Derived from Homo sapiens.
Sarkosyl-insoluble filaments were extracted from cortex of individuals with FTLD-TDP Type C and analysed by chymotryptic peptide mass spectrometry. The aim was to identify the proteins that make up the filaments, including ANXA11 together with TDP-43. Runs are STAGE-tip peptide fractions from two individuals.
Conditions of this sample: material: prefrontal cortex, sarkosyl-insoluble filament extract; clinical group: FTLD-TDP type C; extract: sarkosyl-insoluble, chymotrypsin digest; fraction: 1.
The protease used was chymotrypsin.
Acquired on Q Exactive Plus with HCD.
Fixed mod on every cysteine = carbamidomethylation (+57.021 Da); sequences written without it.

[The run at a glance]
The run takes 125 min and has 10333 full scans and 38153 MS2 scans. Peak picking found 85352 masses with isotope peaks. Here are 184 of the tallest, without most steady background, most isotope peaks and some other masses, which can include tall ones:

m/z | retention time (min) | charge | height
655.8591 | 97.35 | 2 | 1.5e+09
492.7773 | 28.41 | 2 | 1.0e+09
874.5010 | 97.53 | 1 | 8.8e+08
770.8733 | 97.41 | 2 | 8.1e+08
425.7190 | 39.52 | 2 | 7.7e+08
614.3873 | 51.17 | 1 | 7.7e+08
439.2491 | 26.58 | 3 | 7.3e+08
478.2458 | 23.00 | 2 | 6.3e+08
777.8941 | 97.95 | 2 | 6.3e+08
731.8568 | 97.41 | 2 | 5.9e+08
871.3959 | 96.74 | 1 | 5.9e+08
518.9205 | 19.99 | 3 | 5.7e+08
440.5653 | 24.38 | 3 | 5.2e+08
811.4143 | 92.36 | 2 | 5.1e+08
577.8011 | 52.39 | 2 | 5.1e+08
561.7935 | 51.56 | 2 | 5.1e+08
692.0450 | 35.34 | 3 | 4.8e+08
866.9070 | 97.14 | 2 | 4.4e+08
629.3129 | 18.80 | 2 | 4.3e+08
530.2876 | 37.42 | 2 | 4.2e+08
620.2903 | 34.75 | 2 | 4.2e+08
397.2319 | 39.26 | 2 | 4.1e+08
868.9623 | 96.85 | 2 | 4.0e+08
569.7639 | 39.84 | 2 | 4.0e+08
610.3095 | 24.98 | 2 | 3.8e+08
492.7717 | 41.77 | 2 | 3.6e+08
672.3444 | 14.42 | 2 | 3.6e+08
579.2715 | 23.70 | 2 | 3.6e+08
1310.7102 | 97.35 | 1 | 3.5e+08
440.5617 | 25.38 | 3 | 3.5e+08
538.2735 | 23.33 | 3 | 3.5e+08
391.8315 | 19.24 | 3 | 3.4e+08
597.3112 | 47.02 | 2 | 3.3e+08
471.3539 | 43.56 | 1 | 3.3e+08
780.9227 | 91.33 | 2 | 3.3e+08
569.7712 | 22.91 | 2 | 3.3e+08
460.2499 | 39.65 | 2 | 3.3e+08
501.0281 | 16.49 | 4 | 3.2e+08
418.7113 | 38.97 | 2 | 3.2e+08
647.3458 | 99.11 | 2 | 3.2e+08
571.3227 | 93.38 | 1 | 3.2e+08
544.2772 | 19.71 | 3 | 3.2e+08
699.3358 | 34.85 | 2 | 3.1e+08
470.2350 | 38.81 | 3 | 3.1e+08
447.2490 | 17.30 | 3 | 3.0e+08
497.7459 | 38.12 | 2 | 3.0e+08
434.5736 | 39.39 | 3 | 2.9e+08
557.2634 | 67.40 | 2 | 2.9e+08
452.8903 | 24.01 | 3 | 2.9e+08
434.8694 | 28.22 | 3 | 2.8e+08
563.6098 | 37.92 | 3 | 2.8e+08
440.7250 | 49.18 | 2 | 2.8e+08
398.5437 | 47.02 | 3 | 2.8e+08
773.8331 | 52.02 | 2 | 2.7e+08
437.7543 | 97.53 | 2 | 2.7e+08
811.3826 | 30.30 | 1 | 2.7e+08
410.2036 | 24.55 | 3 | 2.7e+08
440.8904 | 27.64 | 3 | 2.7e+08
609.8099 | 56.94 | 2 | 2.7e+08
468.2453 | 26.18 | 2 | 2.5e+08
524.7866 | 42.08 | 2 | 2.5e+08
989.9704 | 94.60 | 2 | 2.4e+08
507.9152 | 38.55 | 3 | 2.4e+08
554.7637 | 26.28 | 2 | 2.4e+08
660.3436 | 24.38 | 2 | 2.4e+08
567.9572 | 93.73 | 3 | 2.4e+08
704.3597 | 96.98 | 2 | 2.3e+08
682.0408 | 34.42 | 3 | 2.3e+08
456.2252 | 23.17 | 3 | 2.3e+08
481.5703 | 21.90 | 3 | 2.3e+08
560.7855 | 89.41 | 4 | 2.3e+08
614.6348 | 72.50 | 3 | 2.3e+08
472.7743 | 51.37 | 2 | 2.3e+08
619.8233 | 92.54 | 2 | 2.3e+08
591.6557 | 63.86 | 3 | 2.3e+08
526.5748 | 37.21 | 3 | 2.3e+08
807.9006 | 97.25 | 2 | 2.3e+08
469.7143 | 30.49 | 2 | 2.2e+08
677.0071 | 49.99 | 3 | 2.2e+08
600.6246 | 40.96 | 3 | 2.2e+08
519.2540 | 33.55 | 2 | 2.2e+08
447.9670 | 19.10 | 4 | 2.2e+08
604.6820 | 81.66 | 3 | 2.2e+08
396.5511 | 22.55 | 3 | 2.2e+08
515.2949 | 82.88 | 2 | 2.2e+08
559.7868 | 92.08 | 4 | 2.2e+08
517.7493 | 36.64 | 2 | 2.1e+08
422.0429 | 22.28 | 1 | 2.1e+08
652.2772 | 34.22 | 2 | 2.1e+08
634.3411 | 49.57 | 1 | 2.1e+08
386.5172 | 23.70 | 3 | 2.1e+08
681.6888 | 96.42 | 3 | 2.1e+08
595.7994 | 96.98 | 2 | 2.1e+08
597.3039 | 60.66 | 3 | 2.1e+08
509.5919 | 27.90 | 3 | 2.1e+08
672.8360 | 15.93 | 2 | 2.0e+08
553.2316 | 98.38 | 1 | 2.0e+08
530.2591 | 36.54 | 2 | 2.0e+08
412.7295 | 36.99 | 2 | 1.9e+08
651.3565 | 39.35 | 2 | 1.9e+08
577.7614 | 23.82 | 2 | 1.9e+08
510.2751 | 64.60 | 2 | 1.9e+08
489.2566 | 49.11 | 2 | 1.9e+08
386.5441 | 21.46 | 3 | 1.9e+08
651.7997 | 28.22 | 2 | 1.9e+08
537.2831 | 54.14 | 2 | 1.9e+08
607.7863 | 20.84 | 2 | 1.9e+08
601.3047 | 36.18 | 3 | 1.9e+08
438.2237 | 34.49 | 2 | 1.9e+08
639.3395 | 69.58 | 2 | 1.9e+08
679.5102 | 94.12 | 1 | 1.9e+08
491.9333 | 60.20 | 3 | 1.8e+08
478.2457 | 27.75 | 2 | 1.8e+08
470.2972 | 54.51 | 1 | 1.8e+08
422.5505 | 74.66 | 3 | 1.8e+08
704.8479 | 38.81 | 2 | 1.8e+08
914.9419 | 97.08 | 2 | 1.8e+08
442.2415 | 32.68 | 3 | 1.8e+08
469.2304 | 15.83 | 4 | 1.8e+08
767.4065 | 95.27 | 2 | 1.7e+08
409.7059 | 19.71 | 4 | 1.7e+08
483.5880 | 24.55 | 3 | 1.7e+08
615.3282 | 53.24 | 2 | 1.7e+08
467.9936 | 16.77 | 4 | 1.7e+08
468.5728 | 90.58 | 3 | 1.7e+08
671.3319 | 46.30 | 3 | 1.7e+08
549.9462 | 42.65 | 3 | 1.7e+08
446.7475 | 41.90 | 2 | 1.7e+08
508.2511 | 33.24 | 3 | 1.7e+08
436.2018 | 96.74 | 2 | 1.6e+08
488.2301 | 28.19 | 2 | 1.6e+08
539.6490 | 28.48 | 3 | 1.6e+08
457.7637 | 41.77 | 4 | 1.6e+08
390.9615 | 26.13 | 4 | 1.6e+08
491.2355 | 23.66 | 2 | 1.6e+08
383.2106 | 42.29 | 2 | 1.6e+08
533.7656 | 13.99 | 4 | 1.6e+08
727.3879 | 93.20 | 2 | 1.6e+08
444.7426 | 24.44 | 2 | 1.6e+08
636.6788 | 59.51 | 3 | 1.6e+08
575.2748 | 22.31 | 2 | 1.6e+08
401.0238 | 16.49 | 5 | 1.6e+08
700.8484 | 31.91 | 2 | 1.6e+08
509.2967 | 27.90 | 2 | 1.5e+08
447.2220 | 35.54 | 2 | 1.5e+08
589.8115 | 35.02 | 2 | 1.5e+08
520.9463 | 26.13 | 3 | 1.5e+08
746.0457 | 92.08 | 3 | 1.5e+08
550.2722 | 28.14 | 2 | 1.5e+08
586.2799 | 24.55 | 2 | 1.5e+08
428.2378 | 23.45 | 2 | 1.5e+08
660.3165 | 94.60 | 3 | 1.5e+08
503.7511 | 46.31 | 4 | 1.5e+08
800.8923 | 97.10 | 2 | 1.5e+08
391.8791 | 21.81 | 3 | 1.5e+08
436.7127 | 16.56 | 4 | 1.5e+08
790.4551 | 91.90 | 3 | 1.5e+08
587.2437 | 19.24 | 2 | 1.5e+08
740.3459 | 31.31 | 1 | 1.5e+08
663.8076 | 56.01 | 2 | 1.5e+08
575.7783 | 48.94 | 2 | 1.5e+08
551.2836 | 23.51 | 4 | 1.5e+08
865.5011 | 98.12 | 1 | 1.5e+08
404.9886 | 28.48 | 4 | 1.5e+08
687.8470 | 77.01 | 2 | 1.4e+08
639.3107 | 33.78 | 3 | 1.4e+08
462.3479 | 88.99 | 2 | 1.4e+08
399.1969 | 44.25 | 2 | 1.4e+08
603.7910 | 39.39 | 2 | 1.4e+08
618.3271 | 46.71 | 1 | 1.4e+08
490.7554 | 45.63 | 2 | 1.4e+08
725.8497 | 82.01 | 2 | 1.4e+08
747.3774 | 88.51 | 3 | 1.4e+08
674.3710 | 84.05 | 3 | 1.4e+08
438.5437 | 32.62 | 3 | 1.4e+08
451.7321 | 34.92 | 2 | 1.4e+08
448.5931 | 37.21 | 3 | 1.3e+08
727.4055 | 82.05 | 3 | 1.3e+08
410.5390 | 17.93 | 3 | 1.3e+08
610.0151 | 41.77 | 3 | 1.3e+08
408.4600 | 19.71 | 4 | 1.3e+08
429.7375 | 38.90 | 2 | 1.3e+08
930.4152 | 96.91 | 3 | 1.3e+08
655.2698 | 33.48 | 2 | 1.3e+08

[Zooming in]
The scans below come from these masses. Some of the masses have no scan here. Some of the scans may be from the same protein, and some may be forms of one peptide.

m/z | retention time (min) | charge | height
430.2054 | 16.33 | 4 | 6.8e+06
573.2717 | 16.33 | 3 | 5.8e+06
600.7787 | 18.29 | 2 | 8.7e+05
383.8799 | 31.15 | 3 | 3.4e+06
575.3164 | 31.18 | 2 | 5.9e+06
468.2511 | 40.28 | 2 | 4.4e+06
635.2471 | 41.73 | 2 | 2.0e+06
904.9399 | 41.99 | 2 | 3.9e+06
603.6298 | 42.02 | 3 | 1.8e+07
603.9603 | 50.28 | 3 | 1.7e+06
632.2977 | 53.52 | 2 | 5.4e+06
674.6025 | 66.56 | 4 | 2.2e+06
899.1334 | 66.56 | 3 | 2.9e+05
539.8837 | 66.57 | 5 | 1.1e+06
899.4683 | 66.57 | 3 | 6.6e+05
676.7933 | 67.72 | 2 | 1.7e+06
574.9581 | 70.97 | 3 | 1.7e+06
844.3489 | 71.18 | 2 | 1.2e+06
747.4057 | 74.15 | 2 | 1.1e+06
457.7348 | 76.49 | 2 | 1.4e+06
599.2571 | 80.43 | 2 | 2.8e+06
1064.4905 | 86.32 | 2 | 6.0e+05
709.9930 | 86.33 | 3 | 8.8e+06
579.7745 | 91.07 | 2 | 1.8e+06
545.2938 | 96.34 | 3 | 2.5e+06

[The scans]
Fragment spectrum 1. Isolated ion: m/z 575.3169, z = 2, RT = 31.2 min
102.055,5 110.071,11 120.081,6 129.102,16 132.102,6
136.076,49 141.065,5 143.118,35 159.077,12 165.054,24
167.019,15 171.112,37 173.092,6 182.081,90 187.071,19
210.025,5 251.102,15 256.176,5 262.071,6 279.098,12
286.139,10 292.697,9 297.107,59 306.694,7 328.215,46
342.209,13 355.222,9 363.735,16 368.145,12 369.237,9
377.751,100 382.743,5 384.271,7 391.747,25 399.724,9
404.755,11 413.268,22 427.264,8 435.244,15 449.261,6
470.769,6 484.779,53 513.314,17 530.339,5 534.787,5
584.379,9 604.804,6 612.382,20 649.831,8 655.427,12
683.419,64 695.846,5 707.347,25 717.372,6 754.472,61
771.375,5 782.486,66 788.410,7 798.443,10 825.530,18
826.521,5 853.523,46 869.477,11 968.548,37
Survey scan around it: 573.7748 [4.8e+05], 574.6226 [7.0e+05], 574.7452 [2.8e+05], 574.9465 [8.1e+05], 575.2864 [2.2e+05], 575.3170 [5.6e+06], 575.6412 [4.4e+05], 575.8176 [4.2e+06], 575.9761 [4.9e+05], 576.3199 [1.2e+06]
Proposed peptide: RVKEVAVADY (confidence 99%)
Peak identities: 102.055 immonium E; 136.076 immonium Y; 143.118 int. VA-CO; 159.077 int. AD-CO; 171.112 int. VA; 182.081 y1; 187.071 int. AD; 256.176 b2; 279.098 y2-H2O; 286.139 int. VAD; 297.107 y2; 306.694 b5 2+; 342.209 b6 2+; 368.145 y3; 382.743 b7-H2O 2+; 384.271 b3; 391.747 b7 2+; 427.264 b8 2+; 484.779 b9 2+; 513.314 b4; 612.382 b5; 655.427 a6; 683.419 b6; 782.486 b7; 825.530 a8; 853.523 b8; 968.548 b9

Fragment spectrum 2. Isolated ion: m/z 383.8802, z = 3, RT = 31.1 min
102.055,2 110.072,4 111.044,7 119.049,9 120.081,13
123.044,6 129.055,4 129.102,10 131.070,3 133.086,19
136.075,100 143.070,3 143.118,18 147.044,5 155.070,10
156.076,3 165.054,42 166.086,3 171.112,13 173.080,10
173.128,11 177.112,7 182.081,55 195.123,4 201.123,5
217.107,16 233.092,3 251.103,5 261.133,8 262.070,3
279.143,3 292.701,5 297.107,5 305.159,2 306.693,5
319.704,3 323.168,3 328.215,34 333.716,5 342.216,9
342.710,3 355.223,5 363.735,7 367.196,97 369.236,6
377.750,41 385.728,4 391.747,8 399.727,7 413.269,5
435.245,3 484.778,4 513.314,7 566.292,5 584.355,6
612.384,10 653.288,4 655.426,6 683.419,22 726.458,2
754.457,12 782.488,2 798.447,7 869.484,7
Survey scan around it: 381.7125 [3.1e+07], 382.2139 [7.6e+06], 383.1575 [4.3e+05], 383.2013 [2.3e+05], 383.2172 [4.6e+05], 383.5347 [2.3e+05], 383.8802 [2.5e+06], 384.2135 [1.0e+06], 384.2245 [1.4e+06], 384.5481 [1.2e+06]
Same neutral mass as scan 1, in a different charge state and at about the same time. Recurring here: scan 1's b5 2+, b6, b6 2+, b7, b7 2+, b9 2+, y1 and y2.
Proposed peptide: RVKEVAVADY (confidence 99%)
Peak identities: 102.055 immonium E; 120.081 b2-NH3 2+; 136.075 immonium Y; 182.081 y1; 297.107 y2; 306.693 b5 2+; 342.216 b6 2+; 391.747 b7 2+; 484.778 b9 2+; 513.314 b4; 612.384 b5; 655.426 a6; 683.419 b6; 782.488 b7

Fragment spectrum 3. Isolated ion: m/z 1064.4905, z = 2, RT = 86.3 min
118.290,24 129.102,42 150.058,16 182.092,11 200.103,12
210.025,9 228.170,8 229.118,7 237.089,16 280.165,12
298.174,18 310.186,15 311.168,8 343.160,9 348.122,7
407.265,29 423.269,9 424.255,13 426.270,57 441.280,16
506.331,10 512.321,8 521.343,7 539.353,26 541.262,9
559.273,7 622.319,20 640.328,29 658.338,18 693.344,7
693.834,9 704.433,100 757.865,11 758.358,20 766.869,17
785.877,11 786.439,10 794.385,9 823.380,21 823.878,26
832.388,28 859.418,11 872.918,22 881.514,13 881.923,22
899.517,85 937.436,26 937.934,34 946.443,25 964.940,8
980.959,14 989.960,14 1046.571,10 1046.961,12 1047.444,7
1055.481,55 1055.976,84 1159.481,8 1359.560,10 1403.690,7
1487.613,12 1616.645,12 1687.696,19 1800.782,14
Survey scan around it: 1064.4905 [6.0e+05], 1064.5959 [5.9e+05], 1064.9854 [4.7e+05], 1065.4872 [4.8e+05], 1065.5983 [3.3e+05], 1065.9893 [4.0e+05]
Proposed peptide: QAKLAEQAERYDEMVESM (confidence 99%)
Peak identities: 150.058 y1; 182.092 b2-H2O; 200.103 b2; 229.118 int. VE; 237.089 y2; 310.186 b3-H2O; 311.168 b3-NH3; 348.122 y3-H2O; 423.269 b4-H2O; 424.255 b4-NH3; 441.280 b4; 512.321 b5; 693.344 b12-H2O 2+; 693.834 b12-NH3 2+; 757.865 b13-H2O 2+; 758.358 b13-NH3 2+; 766.869 b13 2+; 823.380 b14-H2O 2+; 823.878 b14-NH3 2+; 832.388 b14 2+; 872.918 b15-H2O 2+; 881.923 b15 2+; 937.436 b16-H2O 2+; 937.934 b16-NH3 2+; 946.443 b16 2+; 964.940 y16 2+; 980.959 b17-H2O 2+; 989.960 b17 2+; 1055.481 precursor-H2O 2+; 1055.976 precursor-NH3 2+; 1159.481 y9; 1359.560 y11; 1403.690 b12; 1487.613 y12; 1616.645 y13; 1687.696 y14; 1800.782 y15

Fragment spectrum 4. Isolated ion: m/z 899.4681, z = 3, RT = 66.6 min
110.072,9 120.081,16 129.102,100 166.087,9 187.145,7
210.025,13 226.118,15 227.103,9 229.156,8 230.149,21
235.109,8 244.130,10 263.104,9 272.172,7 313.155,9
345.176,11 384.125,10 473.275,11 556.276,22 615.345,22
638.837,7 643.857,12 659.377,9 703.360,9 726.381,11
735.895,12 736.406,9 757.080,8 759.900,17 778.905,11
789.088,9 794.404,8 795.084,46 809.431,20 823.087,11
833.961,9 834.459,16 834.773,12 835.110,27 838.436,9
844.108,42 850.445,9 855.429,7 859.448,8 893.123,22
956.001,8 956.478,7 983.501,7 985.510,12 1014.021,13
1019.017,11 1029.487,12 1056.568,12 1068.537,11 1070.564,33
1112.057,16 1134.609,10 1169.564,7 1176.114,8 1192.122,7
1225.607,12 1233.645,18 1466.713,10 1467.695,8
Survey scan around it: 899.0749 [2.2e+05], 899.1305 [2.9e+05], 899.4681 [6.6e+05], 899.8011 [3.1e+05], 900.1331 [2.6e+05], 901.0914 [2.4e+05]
Proposed peptide: TKDKSVAEKNKGPSPVSSEGIKDFF with an M+1 precursor (confidence 99%)
Peak identities: 120.081 immonium F; 166.087 y1; 230.149 b2; 235.109 int. DF-CO; 244.130 int. KD; 263.104 int. DF; 313.155 y2; 345.176 b3; 473.275 b4; 556.276 y4; 615.345 b11 2+; 643.857 b12 2+; 659.377 b6; 726.381 y6; 735.895 b14 2+; 833.961 b16 2+; 834.459 b16 2+ isotope; 855.429 y7; 859.448 b8; 893.123 precursor-H2O 3+; 983.501 y18 2+; 985.510 b19 2+; 1014.021 b20 2+; 1019.017 y19 2+; 1029.487 y9; 1068.537 y20 2+; 1070.564 b21 2+; 1112.057 y21 2+; 1134.609 b22 2+; 1176.114 y22 2+; 1192.122 b23 2+; 1225.607 y11; 1466.713 y14

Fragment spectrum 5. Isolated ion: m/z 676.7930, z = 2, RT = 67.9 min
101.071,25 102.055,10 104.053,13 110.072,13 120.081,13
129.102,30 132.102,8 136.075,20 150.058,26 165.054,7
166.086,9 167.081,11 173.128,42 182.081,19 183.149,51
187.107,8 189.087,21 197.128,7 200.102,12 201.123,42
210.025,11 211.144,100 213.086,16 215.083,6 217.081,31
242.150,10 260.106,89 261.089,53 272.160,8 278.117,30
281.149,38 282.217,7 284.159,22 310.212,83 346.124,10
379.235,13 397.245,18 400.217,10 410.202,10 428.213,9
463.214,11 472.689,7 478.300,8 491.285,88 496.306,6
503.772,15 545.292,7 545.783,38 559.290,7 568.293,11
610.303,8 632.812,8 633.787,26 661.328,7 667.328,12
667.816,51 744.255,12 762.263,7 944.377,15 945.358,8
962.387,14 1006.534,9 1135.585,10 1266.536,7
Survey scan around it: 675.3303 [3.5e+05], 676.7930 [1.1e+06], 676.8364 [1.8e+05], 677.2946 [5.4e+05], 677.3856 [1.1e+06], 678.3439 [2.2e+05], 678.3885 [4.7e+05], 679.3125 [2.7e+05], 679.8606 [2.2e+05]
Proposed peptide: TVAQMDDNSIQM (confidence 99%)
Peak identities: 101.071 immonium Q; 104.053 immonium M; 150.058 y1; 173.128 a2; 201.123 b2; 260.106 y2-H2O; 261.089 y2-NH3; 272.160 b3; 278.117 y2; 400.217 b4; 944.377 b9-H2O; 945.358 b9-NH3; 962.387 b9

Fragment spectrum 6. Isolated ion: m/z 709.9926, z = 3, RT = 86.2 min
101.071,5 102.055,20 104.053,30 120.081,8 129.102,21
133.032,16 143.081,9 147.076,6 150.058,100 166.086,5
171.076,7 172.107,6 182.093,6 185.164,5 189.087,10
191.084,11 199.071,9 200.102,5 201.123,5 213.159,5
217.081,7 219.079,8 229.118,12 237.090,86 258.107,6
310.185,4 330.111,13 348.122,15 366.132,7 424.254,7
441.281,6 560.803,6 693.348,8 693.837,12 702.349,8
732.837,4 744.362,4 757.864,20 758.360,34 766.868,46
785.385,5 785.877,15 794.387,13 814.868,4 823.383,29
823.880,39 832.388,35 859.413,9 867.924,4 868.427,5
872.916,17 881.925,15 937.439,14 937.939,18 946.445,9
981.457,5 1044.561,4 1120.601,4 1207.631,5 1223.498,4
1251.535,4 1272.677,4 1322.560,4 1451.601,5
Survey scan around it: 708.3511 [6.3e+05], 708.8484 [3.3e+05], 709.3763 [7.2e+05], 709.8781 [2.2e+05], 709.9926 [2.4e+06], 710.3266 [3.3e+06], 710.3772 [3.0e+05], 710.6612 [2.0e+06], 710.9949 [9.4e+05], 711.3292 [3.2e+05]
Same neutral mass as scan 3, in a different charge state and at about the same time. The peaks in common include that scan's b2, b4, b13 2+, b14 2+, b15 2+, b16 2+, y1 and y2.
Proposed peptide: QAKLAEQAERYDEMVESM (confidence 90%)
Peak identities: 101.071 a1; 102.055 immonium E; 104.053 immonium M; 150.058 y1; 172.107 a2; 182.093 b2-H2O; 189.087 int. ES-CO; 199.071 int. ES-H2O; 200.102 b2; 201.123 int. VE-CO; 217.081 int. ES; 219.079 y2-H2O; 229.118 int. VE; 237.090 y2; 258.107 int. EQ; 310.185 b3-H2O; 348.122 y3-H2O; 366.132 y3; 424.254 b4-NH3; 441.281 b4; 693.348 b12-H2O 2+; 693.837 b12-NH3 2+; 702.349 b12 2+; 757.864 b13-H2O 2+; 758.360 b13-NH3 2+; 766.868 b13 2+; 823.383 b14-H2O 2+; 823.880 b14-NH3 2+; 832.388 b14 2+; 872.916 b15-H2O 2+; 881.925 b15 2+; 937.439 b16-H2O 2+; 937.939 b16-NH3 2+; 946.445 b16 2+

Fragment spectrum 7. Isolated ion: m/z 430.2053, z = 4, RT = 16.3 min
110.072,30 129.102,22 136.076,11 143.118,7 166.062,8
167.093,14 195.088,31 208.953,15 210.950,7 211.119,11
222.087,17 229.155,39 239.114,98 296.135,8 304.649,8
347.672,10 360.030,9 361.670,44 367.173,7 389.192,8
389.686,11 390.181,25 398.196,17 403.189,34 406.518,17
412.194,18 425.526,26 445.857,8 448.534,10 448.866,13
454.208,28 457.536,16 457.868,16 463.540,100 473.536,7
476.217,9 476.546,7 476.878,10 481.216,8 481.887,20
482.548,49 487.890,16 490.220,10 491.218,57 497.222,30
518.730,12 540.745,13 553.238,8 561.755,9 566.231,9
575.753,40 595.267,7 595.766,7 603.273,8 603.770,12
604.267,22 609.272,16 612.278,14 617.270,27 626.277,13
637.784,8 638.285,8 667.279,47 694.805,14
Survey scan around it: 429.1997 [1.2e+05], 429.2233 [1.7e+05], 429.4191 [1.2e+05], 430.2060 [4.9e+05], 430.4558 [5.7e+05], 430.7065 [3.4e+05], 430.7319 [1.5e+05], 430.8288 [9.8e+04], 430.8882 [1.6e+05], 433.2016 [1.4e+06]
Proposed peptide: THGANADARGEHGNTPL (confidence 99%)
Peak identities: 110.072 immonium H; 211.119 a2; 229.155 y2; 239.114 b2; 296.135 b3; 367.173 b4; 406.518 b12 3+; 425.526 b13 3+; 463.540 b14 3+; 481.216 b5; 497.222 b15 3+; 540.745 b11 2+; 609.272 b12 2+; 637.784 b13 2+; 638.285 b13 2+ isotope; 667.279 b7; 694.805 b14 2+

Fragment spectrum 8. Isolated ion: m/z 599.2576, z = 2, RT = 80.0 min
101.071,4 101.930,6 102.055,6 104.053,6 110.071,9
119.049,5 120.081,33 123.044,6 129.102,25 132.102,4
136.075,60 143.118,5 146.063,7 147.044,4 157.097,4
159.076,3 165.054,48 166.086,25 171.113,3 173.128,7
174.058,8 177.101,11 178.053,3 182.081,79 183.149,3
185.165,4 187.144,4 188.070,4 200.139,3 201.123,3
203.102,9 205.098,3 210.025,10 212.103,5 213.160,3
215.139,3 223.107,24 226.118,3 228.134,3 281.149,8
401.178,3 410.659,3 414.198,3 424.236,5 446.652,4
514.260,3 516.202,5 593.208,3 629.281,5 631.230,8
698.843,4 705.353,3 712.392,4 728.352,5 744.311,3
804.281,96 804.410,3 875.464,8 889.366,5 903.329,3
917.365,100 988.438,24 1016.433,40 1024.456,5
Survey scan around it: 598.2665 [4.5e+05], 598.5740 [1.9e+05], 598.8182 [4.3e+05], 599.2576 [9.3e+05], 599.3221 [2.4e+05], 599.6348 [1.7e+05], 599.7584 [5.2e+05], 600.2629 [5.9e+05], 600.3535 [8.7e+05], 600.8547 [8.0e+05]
Proposed peptide: [Acetyl]-MDDREDLVY (confidence 99%)
Peak identities: 102.055 immonium E; 104.053 immonium M; 136.075 immonium Y; 146.063 a1; 174.058 b1; 182.081 y1; 185.165 int. LV-CO; 213.160 int. LV; 281.149 y2; 401.178 int. DRE; 514.260 int. REDL; 516.202 int. DDRE; 804.281 b6; 889.366 a7; 917.365 b7; 988.438 a8; 1016.433 b8; 1024.456 y8

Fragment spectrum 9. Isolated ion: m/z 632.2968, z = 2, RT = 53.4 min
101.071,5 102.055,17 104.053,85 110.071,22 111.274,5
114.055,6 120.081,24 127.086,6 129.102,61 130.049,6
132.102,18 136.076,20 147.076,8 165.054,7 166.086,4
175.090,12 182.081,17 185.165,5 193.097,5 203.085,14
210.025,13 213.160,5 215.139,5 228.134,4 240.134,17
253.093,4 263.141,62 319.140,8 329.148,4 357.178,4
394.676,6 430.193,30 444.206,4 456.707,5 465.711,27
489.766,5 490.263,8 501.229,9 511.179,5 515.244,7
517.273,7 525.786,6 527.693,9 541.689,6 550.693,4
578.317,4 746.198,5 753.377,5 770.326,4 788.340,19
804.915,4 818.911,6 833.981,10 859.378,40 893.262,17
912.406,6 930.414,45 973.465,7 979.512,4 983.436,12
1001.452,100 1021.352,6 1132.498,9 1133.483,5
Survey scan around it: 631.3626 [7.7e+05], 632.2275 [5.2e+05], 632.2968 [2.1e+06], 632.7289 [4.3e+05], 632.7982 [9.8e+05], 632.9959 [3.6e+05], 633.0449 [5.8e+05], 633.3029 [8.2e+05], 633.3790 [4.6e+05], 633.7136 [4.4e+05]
Proposed peptide: KAEDASGEAAAML (confidence 99%)
Peak identities: 102.055 immonium E; 104.053 immonium M; 132.102 y1; 175.090 int. AM-CO; 203.085 int. AM; 263.141 y2; 329.148 int. GEAA; 394.676 b8 2+; 430.193 b9 2+; 444.206 b4; 456.707 b10-H2O 2+; 465.711 b10 2+; 501.229 b11 2+; 515.244 b5; 770.326 b8-H2O; 788.340 b8; 859.378 b9; 912.406 b10-H2O; 930.414 b10; 983.436 b11-H2O; 1001.452 b11; 1132.498 b12

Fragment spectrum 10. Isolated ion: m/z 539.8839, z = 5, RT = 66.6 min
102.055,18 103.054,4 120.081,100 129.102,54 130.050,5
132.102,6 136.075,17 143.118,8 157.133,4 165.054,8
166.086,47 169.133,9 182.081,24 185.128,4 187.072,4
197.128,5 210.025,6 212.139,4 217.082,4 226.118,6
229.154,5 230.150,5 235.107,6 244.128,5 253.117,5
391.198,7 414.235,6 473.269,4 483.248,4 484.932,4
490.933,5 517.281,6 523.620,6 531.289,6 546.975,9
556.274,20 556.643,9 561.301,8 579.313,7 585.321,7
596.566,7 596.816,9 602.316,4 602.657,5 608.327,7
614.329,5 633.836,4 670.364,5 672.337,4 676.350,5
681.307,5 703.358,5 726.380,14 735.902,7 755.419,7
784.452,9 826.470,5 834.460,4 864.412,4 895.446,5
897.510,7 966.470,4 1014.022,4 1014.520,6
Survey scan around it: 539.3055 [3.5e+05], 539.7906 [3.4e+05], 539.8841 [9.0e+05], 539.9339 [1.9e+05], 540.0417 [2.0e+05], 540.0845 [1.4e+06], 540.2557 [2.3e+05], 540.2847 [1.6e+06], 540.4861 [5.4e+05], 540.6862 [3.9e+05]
Proposed peptide: TKDKSVAEKNKGPSPVSSEGIKDFF (confidence 90%)
Peak identities: 102.055 immonium E; 120.081 immonium F; 166.086 y1; 212.139 b2-H2O; 230.150 b2; 391.198 int. KDF; 414.235 int. GIKD; 473.269 b4; 490.933 b14 3+; 556.274 y4; 585.321 b17 3+; 614.329 b18 3+; 676.350 b20 3+; 726.380 y6; 735.902 b14 2+; 1014.022 b20 2+; 1014.520 b20 2+ isotope

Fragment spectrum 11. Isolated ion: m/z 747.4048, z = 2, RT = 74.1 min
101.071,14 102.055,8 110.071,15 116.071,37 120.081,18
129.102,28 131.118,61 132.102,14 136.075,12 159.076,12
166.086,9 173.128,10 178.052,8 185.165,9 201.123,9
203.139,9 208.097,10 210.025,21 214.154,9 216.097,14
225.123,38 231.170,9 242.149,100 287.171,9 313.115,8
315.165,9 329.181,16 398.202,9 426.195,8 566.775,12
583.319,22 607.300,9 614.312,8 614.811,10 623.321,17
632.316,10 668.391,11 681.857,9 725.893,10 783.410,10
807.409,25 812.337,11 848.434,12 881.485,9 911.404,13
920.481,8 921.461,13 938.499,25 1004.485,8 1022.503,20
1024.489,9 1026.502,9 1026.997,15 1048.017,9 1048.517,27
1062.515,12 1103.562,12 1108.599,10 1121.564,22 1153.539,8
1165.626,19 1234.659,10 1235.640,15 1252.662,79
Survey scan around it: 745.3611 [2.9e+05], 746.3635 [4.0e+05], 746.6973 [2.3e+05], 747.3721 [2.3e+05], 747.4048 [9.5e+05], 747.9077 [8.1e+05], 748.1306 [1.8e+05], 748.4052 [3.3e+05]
Proposed peptide: IQSGGLGGLQHNTVL (confidence 99%)
Peak identities: 101.071 immonium Q; 110.071 immonium H; 132.102 y1; 173.128 int. TV-CO; 201.123 int. TV; 214.154 a2; 216.097 int. QS; 225.123 b2-NH3; 231.170 y2; 242.149 b2; 315.165 int. NTV; 329.181 b3; 426.195 b5-NH3; 583.319 y5; 623.321 b13-H2O 2+; 632.316 b13 2+; 681.857 b14 2+; 881.485 y8; 920.481 y9-H2O; 938.499 y9; 1108.599 y11; 1165.626 y12; 1234.659 y13-H2O; 1235.640 y13-NH3; 1252.662 y13
Apparently also in the isolation window: VLQELVETERDY, charge 2, m/z 747.38; its peaks: 812.337 y6; 911.404 y7; 1024.489 y8; 1153.539 y9

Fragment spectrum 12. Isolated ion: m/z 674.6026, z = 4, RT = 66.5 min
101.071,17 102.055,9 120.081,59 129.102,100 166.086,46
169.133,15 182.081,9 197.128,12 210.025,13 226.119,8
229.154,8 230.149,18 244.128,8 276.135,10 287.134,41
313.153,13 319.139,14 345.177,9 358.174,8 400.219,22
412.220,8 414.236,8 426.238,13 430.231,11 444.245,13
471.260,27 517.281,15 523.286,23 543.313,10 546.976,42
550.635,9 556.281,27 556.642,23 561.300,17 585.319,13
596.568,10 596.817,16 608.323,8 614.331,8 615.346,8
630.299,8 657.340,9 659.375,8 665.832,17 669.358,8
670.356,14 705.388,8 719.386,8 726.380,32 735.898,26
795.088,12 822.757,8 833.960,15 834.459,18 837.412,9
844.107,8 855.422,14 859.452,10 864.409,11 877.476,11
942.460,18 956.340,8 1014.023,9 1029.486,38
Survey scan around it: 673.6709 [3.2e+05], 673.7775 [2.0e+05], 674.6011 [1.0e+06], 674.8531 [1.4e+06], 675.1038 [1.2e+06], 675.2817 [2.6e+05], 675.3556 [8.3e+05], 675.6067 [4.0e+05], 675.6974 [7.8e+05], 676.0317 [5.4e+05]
Same neutral mass as scan 10, at another charge and at about the same time. The peaks in common include that scan's b2, b14 2+, b17 3+, b18 3+, b20 2+, y1, y4 and y6.
Proposed peptide: TKDKSVAEKNKGPSPVSSEGIKDFF (confidence 99%)
Peak identities: 102.055 immonium E; 120.081 immonium F; 166.086 y1; 169.133 int. PV-CO; 197.128 int. PV; 230.149 b2; 244.128 int. KD; 313.153 y2; 345.177 b3; 414.236 int. GIKD; 430.231 b8 2+; 523.286 b15 3+; 556.281 y4; 585.319 b17 3+; 614.331 b18 3+; 615.346 b11 2+; 657.340 b19 3+; 659.375 b6; 669.358 y5; 670.356 precursor-NH3 4+; 726.380 y6; 735.898 b14 2+; 795.088 b23 3+; 822.757 y23 3+; 833.960 b16 2+; 834.459 b16 2+ isotope; 837.412 y7-H2O; 844.107 b24 3+; 855.422 y7; 859.452 b8; 877.476 b17 2+; 942.460 y8; 1014.023 b20 2+; 1029.486 y9

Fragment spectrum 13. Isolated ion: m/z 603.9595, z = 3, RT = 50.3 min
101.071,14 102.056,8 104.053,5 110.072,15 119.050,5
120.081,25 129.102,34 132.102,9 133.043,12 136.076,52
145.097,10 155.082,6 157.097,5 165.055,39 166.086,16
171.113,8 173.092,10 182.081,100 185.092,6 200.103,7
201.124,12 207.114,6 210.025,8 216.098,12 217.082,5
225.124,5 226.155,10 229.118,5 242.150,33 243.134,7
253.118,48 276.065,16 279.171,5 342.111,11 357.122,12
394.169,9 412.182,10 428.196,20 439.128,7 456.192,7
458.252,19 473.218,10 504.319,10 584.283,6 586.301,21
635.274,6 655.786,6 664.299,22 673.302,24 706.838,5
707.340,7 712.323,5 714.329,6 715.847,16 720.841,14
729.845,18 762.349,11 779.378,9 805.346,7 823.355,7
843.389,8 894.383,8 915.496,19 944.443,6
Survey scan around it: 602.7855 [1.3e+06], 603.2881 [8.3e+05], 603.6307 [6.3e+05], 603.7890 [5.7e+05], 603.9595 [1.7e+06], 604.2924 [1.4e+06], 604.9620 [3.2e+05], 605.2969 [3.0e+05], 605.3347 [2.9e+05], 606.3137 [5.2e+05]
Proposed peptide: ATGN[Deamidated]DRKEAAENSLVAY (confidence 65%) or ATGNDRKEAAEN[Deamidated]SLVAY (confidence 10%) or something unlisted (confidence 25%)
The peaks do not settle the modification site.
Peak identities for the first candidate: 102.056 immonium E; 136.076 immonium Y; 145.097 a2; 155.082 b2-H2O; 173.092 b2; 182.081 y1; 253.118 y2; 664.299 b13-H2O 2+; 673.302 b13 2+; 720.841 b14-H2O 2+; 729.845 b14 2+; 779.378 b15 2+; 944.443 b9

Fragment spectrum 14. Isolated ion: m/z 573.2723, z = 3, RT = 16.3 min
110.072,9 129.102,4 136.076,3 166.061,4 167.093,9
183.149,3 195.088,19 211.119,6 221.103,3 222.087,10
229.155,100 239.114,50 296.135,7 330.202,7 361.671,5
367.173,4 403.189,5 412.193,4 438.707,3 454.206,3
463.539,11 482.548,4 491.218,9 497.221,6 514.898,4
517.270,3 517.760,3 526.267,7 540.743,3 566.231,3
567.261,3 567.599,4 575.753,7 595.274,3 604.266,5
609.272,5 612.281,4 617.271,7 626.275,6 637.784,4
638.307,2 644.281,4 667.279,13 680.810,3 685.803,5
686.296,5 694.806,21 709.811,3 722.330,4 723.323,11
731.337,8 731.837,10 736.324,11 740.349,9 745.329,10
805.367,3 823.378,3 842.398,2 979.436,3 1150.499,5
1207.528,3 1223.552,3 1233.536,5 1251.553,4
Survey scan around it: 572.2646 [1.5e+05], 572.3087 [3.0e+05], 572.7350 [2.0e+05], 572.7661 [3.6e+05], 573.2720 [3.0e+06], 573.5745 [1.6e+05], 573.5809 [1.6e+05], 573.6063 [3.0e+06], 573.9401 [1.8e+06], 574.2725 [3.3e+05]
Same neutral mass as scan 7, at another charge and at about the same time. The peaks in common include scan 7's b3, b4, b7, b11 2+, b12 2+, b13 2+, b14 2+ and y2.
Proposed peptide: THGANADARGEHGNTPL (confidence 98%)
Peak identities: 110.072 immonium H; 167.093 int. HG-CO; 195.088 int. HG; 211.119 a2; 221.103 b2-H2O; 229.155 y2; 239.114 b2; 296.135 b3; 330.202 y3; 367.173 b4; 438.707 b9-H2O 2+; 526.267 y10 2+; 540.743 b11 2+; 567.599 precursor-NH3 3+; 609.272 b12 2+; 637.784 b13 2+; 667.279 b7; 685.803 b14-H2O 2+; 686.296 b14-NH3 2+; 694.806 b14 2+; 731.337 y15-H2O 2+; 731.837 y15-NH3 2+; 736.324 b15-H2O 2+; 740.349 y15 2+; 745.329 b15 2+

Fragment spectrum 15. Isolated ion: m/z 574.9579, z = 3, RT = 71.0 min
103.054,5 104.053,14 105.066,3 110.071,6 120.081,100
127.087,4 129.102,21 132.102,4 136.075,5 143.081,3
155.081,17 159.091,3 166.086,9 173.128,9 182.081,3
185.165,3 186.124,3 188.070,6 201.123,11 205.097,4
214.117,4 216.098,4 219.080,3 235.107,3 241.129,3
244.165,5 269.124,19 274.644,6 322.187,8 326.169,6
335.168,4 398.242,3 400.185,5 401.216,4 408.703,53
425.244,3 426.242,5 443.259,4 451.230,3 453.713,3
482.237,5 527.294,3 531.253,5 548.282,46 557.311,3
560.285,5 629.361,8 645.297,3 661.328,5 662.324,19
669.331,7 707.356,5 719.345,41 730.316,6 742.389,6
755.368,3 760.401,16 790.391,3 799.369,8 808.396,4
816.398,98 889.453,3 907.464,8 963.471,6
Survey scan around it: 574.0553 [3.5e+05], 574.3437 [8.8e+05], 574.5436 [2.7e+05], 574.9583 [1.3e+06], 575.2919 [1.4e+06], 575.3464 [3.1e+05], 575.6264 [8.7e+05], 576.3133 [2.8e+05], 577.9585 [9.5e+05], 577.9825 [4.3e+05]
Proposed peptide: VTKNVSMFPGNPERF (confidence 99%)
Peak identities: 104.053 immonium M; 120.081 immonium F; 127.087 int. PG-CO; 155.081 int. PG; 166.086 y1; 173.128 a2; 186.124 int. NV-CO; 201.123 b2; 214.117 int. NV; 219.080 int. SM; 269.124 int. PGN; 274.644 y4 2+; 322.187 y2; 400.185 y7-NH3 2+; 408.703 y7 2+; 443.259 b4; 451.230 y3; 482.237 y8 2+; 531.253 y4-NH3; 548.282 y4; 629.361 b6; 645.297 y5-NH3; 662.324 y5; 719.345 y6; 742.389 b7-H2O; 760.401 b7; 799.369 y7-NH3; 816.398 y7; 889.453 b8-H2O; 907.464 b8; 963.471 y8

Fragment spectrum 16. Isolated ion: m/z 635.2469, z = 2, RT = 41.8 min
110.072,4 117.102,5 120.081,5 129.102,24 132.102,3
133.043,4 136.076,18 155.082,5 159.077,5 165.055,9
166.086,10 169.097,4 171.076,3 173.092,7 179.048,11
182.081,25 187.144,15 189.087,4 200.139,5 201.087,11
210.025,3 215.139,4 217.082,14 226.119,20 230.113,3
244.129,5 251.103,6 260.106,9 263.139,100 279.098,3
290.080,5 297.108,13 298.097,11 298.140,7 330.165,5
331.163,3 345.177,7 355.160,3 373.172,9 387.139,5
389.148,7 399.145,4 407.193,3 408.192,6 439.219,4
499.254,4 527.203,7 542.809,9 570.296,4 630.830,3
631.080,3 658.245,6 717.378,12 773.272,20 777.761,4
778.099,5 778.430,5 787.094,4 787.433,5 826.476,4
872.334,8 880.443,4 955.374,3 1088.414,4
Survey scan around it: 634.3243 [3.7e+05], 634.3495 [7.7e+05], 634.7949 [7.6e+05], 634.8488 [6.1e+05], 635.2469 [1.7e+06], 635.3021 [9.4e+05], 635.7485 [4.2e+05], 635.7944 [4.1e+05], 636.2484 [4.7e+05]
Proposed peptide: CHTQMDVTDY (confidence 99%)
Peak identities: 110.072 immonium H; 133.043 a1; 136.076 immonium Y; 182.081 y1; 279.098 y2-H2O; 297.108 y2; 298.097 b2; 387.139 b6 2+; 399.145 b3; 527.203 b4; 658.245 b5; 773.272 b6; 872.334 b7; 955.374 b8-H2O; 1088.414 b9

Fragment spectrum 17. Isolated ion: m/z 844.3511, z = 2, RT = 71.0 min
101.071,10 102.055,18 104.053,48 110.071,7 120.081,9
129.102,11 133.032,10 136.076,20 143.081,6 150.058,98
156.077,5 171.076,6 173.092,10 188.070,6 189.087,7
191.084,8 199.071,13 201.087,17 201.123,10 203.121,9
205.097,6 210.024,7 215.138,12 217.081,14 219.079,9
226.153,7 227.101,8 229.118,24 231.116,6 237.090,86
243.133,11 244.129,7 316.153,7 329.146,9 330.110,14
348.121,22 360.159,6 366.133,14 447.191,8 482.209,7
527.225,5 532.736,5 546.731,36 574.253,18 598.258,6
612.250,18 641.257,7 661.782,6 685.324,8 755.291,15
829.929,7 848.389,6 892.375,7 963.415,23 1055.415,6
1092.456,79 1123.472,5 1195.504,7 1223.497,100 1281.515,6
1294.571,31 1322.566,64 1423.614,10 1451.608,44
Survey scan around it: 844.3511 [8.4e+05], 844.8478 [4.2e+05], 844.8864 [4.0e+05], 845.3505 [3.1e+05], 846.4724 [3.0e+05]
Against scan 6, this peptide measures about 440.27 Da lighter. The peaks in common include that scan's y1, y2 and y3. Shifted by that mass, divided by the ion's charge: that scan's b12 2+ to 482.209 (b8 2+ here), b13 2+ to 546.731 (b9 2+ here), b14 2+ to 612.250 (b10 2+ here), b15 2+ to 661.782 (b11 2+ here).
Proposed peptide: AEQAERYDEMVESM (confidence 99%)
Peak identities: 101.071 immonium Q; 102.055 immonium E; 104.053 immonium M; 136.076 immonium Y; 150.058 y1; 173.092 a2; 189.087 int. ES-CO; 199.071 int. ES-H2O; 201.087 b2; 201.123 int. VE-CO; 203.121 int. MV-CO; 217.081 int. ES; 219.079 y2-H2O; 229.118 int. VE; 231.116 int. MV; 237.090 y2; 329.146 b3; 348.121 y3-H2O; 360.159 int. EMV; 366.133 y3; 447.191 y4-H2O; 482.209 b8 2+; 546.731 b9 2+; 612.250 b10 2+; 661.782 b11 2+; 685.324 b6; 848.389 b7; 963.415 b8; 1092.456 b9; 1195.504 a10; 1223.497 b10; 1294.571 a11; 1322.566 b11; 1423.614 a12; 1451.608 b12

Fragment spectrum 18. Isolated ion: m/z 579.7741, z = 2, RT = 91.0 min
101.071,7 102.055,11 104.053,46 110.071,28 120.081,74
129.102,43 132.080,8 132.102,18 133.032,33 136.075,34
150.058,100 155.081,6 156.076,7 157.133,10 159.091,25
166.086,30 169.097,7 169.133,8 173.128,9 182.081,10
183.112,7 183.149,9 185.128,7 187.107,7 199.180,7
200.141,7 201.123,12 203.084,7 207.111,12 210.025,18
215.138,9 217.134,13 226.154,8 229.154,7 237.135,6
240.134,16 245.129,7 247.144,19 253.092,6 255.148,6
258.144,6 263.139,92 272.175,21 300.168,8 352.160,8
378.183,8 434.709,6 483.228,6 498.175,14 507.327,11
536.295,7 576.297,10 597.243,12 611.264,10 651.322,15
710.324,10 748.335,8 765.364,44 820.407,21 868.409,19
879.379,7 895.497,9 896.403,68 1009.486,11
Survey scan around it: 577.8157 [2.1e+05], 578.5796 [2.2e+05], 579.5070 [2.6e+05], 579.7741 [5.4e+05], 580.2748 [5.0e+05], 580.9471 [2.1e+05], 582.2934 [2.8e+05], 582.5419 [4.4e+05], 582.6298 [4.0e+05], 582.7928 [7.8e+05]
Proposed peptide: WIVHDGGMLM (confidence 99%)
Peak identities: 104.053 immonium M; 110.071 immonium H; 150.058 y1; 159.091 immonium W; 237.135 int. VH; 245.129 y2-H2O; 253.092 int. HD; 263.139 y2; 272.175 a2; 300.168 b2; 352.160 int. VHD; 536.295 b4; 651.322 b5; 765.364 b7; 868.409 a8; 896.403 b8; 1009.486 b9

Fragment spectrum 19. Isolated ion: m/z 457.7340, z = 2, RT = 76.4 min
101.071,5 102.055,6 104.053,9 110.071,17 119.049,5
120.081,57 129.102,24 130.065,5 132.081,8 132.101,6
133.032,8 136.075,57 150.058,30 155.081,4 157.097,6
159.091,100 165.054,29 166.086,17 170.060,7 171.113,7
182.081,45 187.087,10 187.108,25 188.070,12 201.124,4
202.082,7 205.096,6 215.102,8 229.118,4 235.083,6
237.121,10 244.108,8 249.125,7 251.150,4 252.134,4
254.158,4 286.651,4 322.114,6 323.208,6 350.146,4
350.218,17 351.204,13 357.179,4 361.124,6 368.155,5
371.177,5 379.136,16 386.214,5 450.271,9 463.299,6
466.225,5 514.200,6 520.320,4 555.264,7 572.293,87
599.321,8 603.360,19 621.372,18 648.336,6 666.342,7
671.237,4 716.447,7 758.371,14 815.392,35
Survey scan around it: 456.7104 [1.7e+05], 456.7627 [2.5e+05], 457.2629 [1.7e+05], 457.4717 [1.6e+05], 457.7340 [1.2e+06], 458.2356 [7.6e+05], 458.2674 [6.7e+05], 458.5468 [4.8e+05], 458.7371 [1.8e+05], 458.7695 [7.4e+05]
Proposed peptide: VGWPRNW (confidence 99%)
Peak identities: 129.102 a2; 157.097 b2; 159.091 immonium W; 187.087 y1-H2O; 205.096 y1; 286.651 y4 2+; 371.177 y5-NH3 2+; 555.264 y4-NH3; 572.293 y4; 758.371 y5; 815.392 y6

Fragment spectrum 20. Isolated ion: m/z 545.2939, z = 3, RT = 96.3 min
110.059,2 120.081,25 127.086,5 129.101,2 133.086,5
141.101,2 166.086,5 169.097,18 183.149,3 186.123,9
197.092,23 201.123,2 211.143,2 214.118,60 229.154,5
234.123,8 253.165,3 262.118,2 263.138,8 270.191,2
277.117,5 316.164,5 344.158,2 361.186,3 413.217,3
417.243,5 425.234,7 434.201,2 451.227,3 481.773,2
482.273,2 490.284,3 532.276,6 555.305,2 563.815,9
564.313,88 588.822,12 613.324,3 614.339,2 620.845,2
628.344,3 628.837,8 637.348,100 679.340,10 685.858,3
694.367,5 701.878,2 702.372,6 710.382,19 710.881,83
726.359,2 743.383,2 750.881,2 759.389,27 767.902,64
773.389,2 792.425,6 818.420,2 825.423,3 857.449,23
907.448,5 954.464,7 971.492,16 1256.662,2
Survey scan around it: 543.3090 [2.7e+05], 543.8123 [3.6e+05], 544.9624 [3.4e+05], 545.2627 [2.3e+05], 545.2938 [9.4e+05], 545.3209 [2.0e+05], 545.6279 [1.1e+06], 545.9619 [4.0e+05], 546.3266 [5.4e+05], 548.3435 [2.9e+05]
Proposed peptide: VNFPLRDLDLREF (confidence 99%)
Peak identities: 120.081 immonium F; 166.086 y1; 183.149 int. PL-CO; 186.123 a2; 197.092 b2-NH3; 211.143 int. PL; 214.118 b2; 234.123 int. NF-CO; 262.118 int. NF; 270.191 int. LR; 277.117 y2-H2O; 344.158 b3-NH3; 361.186 b3; 413.217 b7-NH3 2+; 425.234 y10 3+; 434.201 y3-NH3; 451.227 y3; 482.273 int. PLRD; 532.276 y8 2+; 564.313 y4; 588.822 y9 2+; 628.344 y10-H2O 2+; 628.837 y10-NH3 2+; 637.348 y10 2+; 679.340 y5; 701.878 y11-H2O 2+; 702.372 y11-NH3 2+; 710.382 int. PLRDLD; 710.881 y11 2+; 759.389 y12-NH3 2+; 767.902 y12 2+; 792.425 y6; 825.423 b7-NH3; 907.448 y7; 1256.662 y10-NH3

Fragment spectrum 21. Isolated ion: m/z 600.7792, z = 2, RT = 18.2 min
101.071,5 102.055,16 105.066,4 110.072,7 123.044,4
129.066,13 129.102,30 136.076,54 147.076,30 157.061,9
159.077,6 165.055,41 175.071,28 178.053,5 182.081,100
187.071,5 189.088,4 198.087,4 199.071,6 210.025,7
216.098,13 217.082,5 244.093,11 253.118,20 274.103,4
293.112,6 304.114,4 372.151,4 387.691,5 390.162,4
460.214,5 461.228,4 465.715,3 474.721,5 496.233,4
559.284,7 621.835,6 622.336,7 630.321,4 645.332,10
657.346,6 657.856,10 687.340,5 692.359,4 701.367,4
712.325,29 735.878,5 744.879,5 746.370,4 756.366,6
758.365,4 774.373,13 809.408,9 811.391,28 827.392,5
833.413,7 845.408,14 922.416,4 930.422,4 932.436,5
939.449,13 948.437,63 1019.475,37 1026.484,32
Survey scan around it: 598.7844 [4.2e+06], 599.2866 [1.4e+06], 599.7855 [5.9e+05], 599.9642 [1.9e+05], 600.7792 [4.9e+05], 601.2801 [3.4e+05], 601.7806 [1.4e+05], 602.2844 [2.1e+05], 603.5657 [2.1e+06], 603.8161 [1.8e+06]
Proposed peptide: SSSQVRTSDAY (confidence 99%)
Peak identities: 101.071 immonium Q; 136.076 immonium Y; 147.076 a2; 157.061 b2-H2O; 159.077 int. DA-CO; 175.071 b2; 182.081 y1; 187.071 int. DA; 189.088 int. TS; 198.087 int. SQ-H2O; 216.098 int. SQ; 244.093 b3-H2O; 253.118 y2; 274.103 int. SDA; 304.114 int. TSD; 372.151 b4-H2O; 390.162 b4; 460.214 int. RTSD; 461.228 y8-H2O 2+; 465.715 b9-H2O 2+; 474.721 b9 2+; 645.332 b6; 712.325 y6; 811.391 y7; 833.413 b8; 930.422 b9-H2O; 939.449 y8; 948.437 b9; 1019.475 b10; 1026.484 y9

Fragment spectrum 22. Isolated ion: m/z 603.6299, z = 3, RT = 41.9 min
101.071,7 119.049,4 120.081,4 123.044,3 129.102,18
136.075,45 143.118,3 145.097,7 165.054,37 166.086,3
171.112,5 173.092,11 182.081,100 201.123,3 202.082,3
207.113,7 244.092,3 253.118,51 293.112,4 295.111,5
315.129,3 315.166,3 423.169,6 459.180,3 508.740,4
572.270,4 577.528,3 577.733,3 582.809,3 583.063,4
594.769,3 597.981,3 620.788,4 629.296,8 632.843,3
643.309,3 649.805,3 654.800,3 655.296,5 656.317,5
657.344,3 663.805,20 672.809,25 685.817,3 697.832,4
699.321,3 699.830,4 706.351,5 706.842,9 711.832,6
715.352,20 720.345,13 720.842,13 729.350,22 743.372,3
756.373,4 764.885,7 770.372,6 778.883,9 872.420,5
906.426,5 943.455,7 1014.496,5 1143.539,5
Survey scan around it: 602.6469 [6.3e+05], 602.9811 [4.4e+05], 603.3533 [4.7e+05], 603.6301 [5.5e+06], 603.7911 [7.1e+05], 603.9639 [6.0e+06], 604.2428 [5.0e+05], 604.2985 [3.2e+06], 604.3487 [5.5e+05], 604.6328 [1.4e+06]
Proposed peptide: ATGNDRKEAAENSLVAY (confidence 99%)
Peak identities: 136.075 immonium Y; 143.118 int. VA-CO; 145.097 a2; 171.112 int. VA; 173.092 b2; 182.081 y1; 201.123 int. SL; 202.082 int. NS; 244.092 int. EN; 253.118 y2; 315.129 int. AEN; 315.166 int. NSL; 459.180 b5; 572.270 b11 2+; 620.788 b12-NH3 2+; 629.296 b12 2+; 663.805 b13-H2O 2+; 672.809 b13 2+; 720.345 b14-H2O 2+; 720.842 b14-NH3 2+; 729.350 b14 2+; 743.372 b7; 770.372 b15-NH3 2+; 778.883 b15 2+; 872.420 b8; 943.455 b9; 1014.496 b10; 1143.539 b11

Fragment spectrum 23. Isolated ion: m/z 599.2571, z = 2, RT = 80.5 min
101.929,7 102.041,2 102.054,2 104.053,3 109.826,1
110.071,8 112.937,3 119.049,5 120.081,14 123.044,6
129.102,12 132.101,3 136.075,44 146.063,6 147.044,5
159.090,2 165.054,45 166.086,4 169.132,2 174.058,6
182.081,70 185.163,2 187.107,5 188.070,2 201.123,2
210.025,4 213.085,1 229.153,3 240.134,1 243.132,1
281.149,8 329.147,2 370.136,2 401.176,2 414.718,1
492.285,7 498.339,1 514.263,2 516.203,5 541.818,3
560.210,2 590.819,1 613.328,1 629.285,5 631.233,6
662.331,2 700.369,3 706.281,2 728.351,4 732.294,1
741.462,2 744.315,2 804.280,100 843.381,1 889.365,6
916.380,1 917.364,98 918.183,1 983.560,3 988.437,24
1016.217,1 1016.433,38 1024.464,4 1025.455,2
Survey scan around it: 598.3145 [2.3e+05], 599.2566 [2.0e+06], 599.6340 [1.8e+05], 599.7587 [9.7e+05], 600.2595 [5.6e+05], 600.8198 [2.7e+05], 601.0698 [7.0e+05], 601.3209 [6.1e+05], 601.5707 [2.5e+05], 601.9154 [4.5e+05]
Same precursor as scan 8. Shared peaks include scan 8's b1, b6, b7, b8, y1, y2 and y8.
Proposed peptide: [Acetyl]-MDDREDLVY (confidence 99%)
Peak identities: 102.054 immonium E; 104.053 immonium M; 136.075 immonium Y; 146.063 a1; 174.058 b1; 182.081 y1; 281.149 y2; 401.176 int. DRE; 514.263 int. REDL; 516.203 int. DDRE; 560.210 b4; 804.280 b6; 889.365 a7; 917.364 b7; 988.437 a8; 1016.433 b8; 1024.464 y8

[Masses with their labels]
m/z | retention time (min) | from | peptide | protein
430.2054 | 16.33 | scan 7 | THGANADARGEHGNTPL | PLA2G6
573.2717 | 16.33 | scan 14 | THGANADARGEHGNTPL | PLA2G6
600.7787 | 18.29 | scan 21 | SSSQVRTSDAY | USP2
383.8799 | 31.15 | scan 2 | RVKEVAVADY | PLA2G6
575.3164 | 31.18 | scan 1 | RVKEVAVADY | PLA2G6
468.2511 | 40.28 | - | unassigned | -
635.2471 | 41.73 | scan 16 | CHTQMDVTDY | PLA2G6
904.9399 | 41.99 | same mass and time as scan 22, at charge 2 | ATGNDRKEAAENSLVAY | YWHAE
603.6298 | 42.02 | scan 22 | ATGNDRKEAAENSLVAY | YWHAE
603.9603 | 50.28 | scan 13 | ATGN[Deamidated]DRKEAAENSLVAY (uncertain) | YWHAE, if the peptide is right
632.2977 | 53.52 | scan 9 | KAEDASGEAAAML | SLC12A5
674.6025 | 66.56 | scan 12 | TKDKSVAEKNKGPSPVSSEGIKDFF | SLC12A5
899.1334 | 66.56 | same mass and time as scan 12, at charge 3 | TKDKSVAEKNKGPSPVSSEGIKDFF | SLC12A5
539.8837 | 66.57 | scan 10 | TKDKSVAEKNKGPSPVSSEGIKDFF | SLC12A5
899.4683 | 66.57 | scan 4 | TKDKSVAEKNKGPSPVSSEGIKDFF with an M+1 precursor | SLC12A5
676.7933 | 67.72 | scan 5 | TVAQMDDNSIQM | SLC12A5 (or a close relative)
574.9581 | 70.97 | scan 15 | VTKNVSMFPGNPERF | SLC12A5
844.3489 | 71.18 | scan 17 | AEQAERYDEMVESM | YWHAE
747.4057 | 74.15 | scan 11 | IQSGGLGGLQHNTVL | SLC12A5
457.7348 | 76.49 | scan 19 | VGWPRNW | SLC12A5
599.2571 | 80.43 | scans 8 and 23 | [Acetyl]-MDDREDLVY | YWHAE
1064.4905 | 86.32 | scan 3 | QAKLAEQAERYDEMVESM | YWHAE
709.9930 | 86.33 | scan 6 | QAKLAEQAERYDEMVESM | YWHAE
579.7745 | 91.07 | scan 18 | WIVHDGGMLM | SLC12A5 (or a close relative)
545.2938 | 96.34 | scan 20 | VNFPLRDLDLREF | USP2

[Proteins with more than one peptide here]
- Scans 1, 2, 7, 14 and 16: 3 peptides of 85/88 kDa calcium-independent phospholipase A2 (PLA2G6, O60733). These scans cover residues 23-32, 175-184 and 338-354 of its 806 residues.
- Scans 3, 6, 8, 17, 22 and 23: 4 peptides of 14-3-3 protein epsilon (YWHAE, P62258). These scans cover residues 1-27 and 136-152 of its 255 residues. Scan 13 may belong here too.
- Scans 4, 5, 9, 10, 11, 12, 15, 18 and 19: 7 peptides of Solute carrier family 12 member 5 (SLC12A5, Q9H2X9). These scans cover residues 238-250, 781-802, 830-844, 853-862, 883-894 and 1032-1056 of its 1139 residues. 2 of the peptides could also come from a close relative.
- Scans 20 and 21: 2 peptides of Ubiquitin carboxyl-terminal hydrolase 2 (USP2, O75604). These scans cover residues 519-531 and 582-592 of its 605 residues.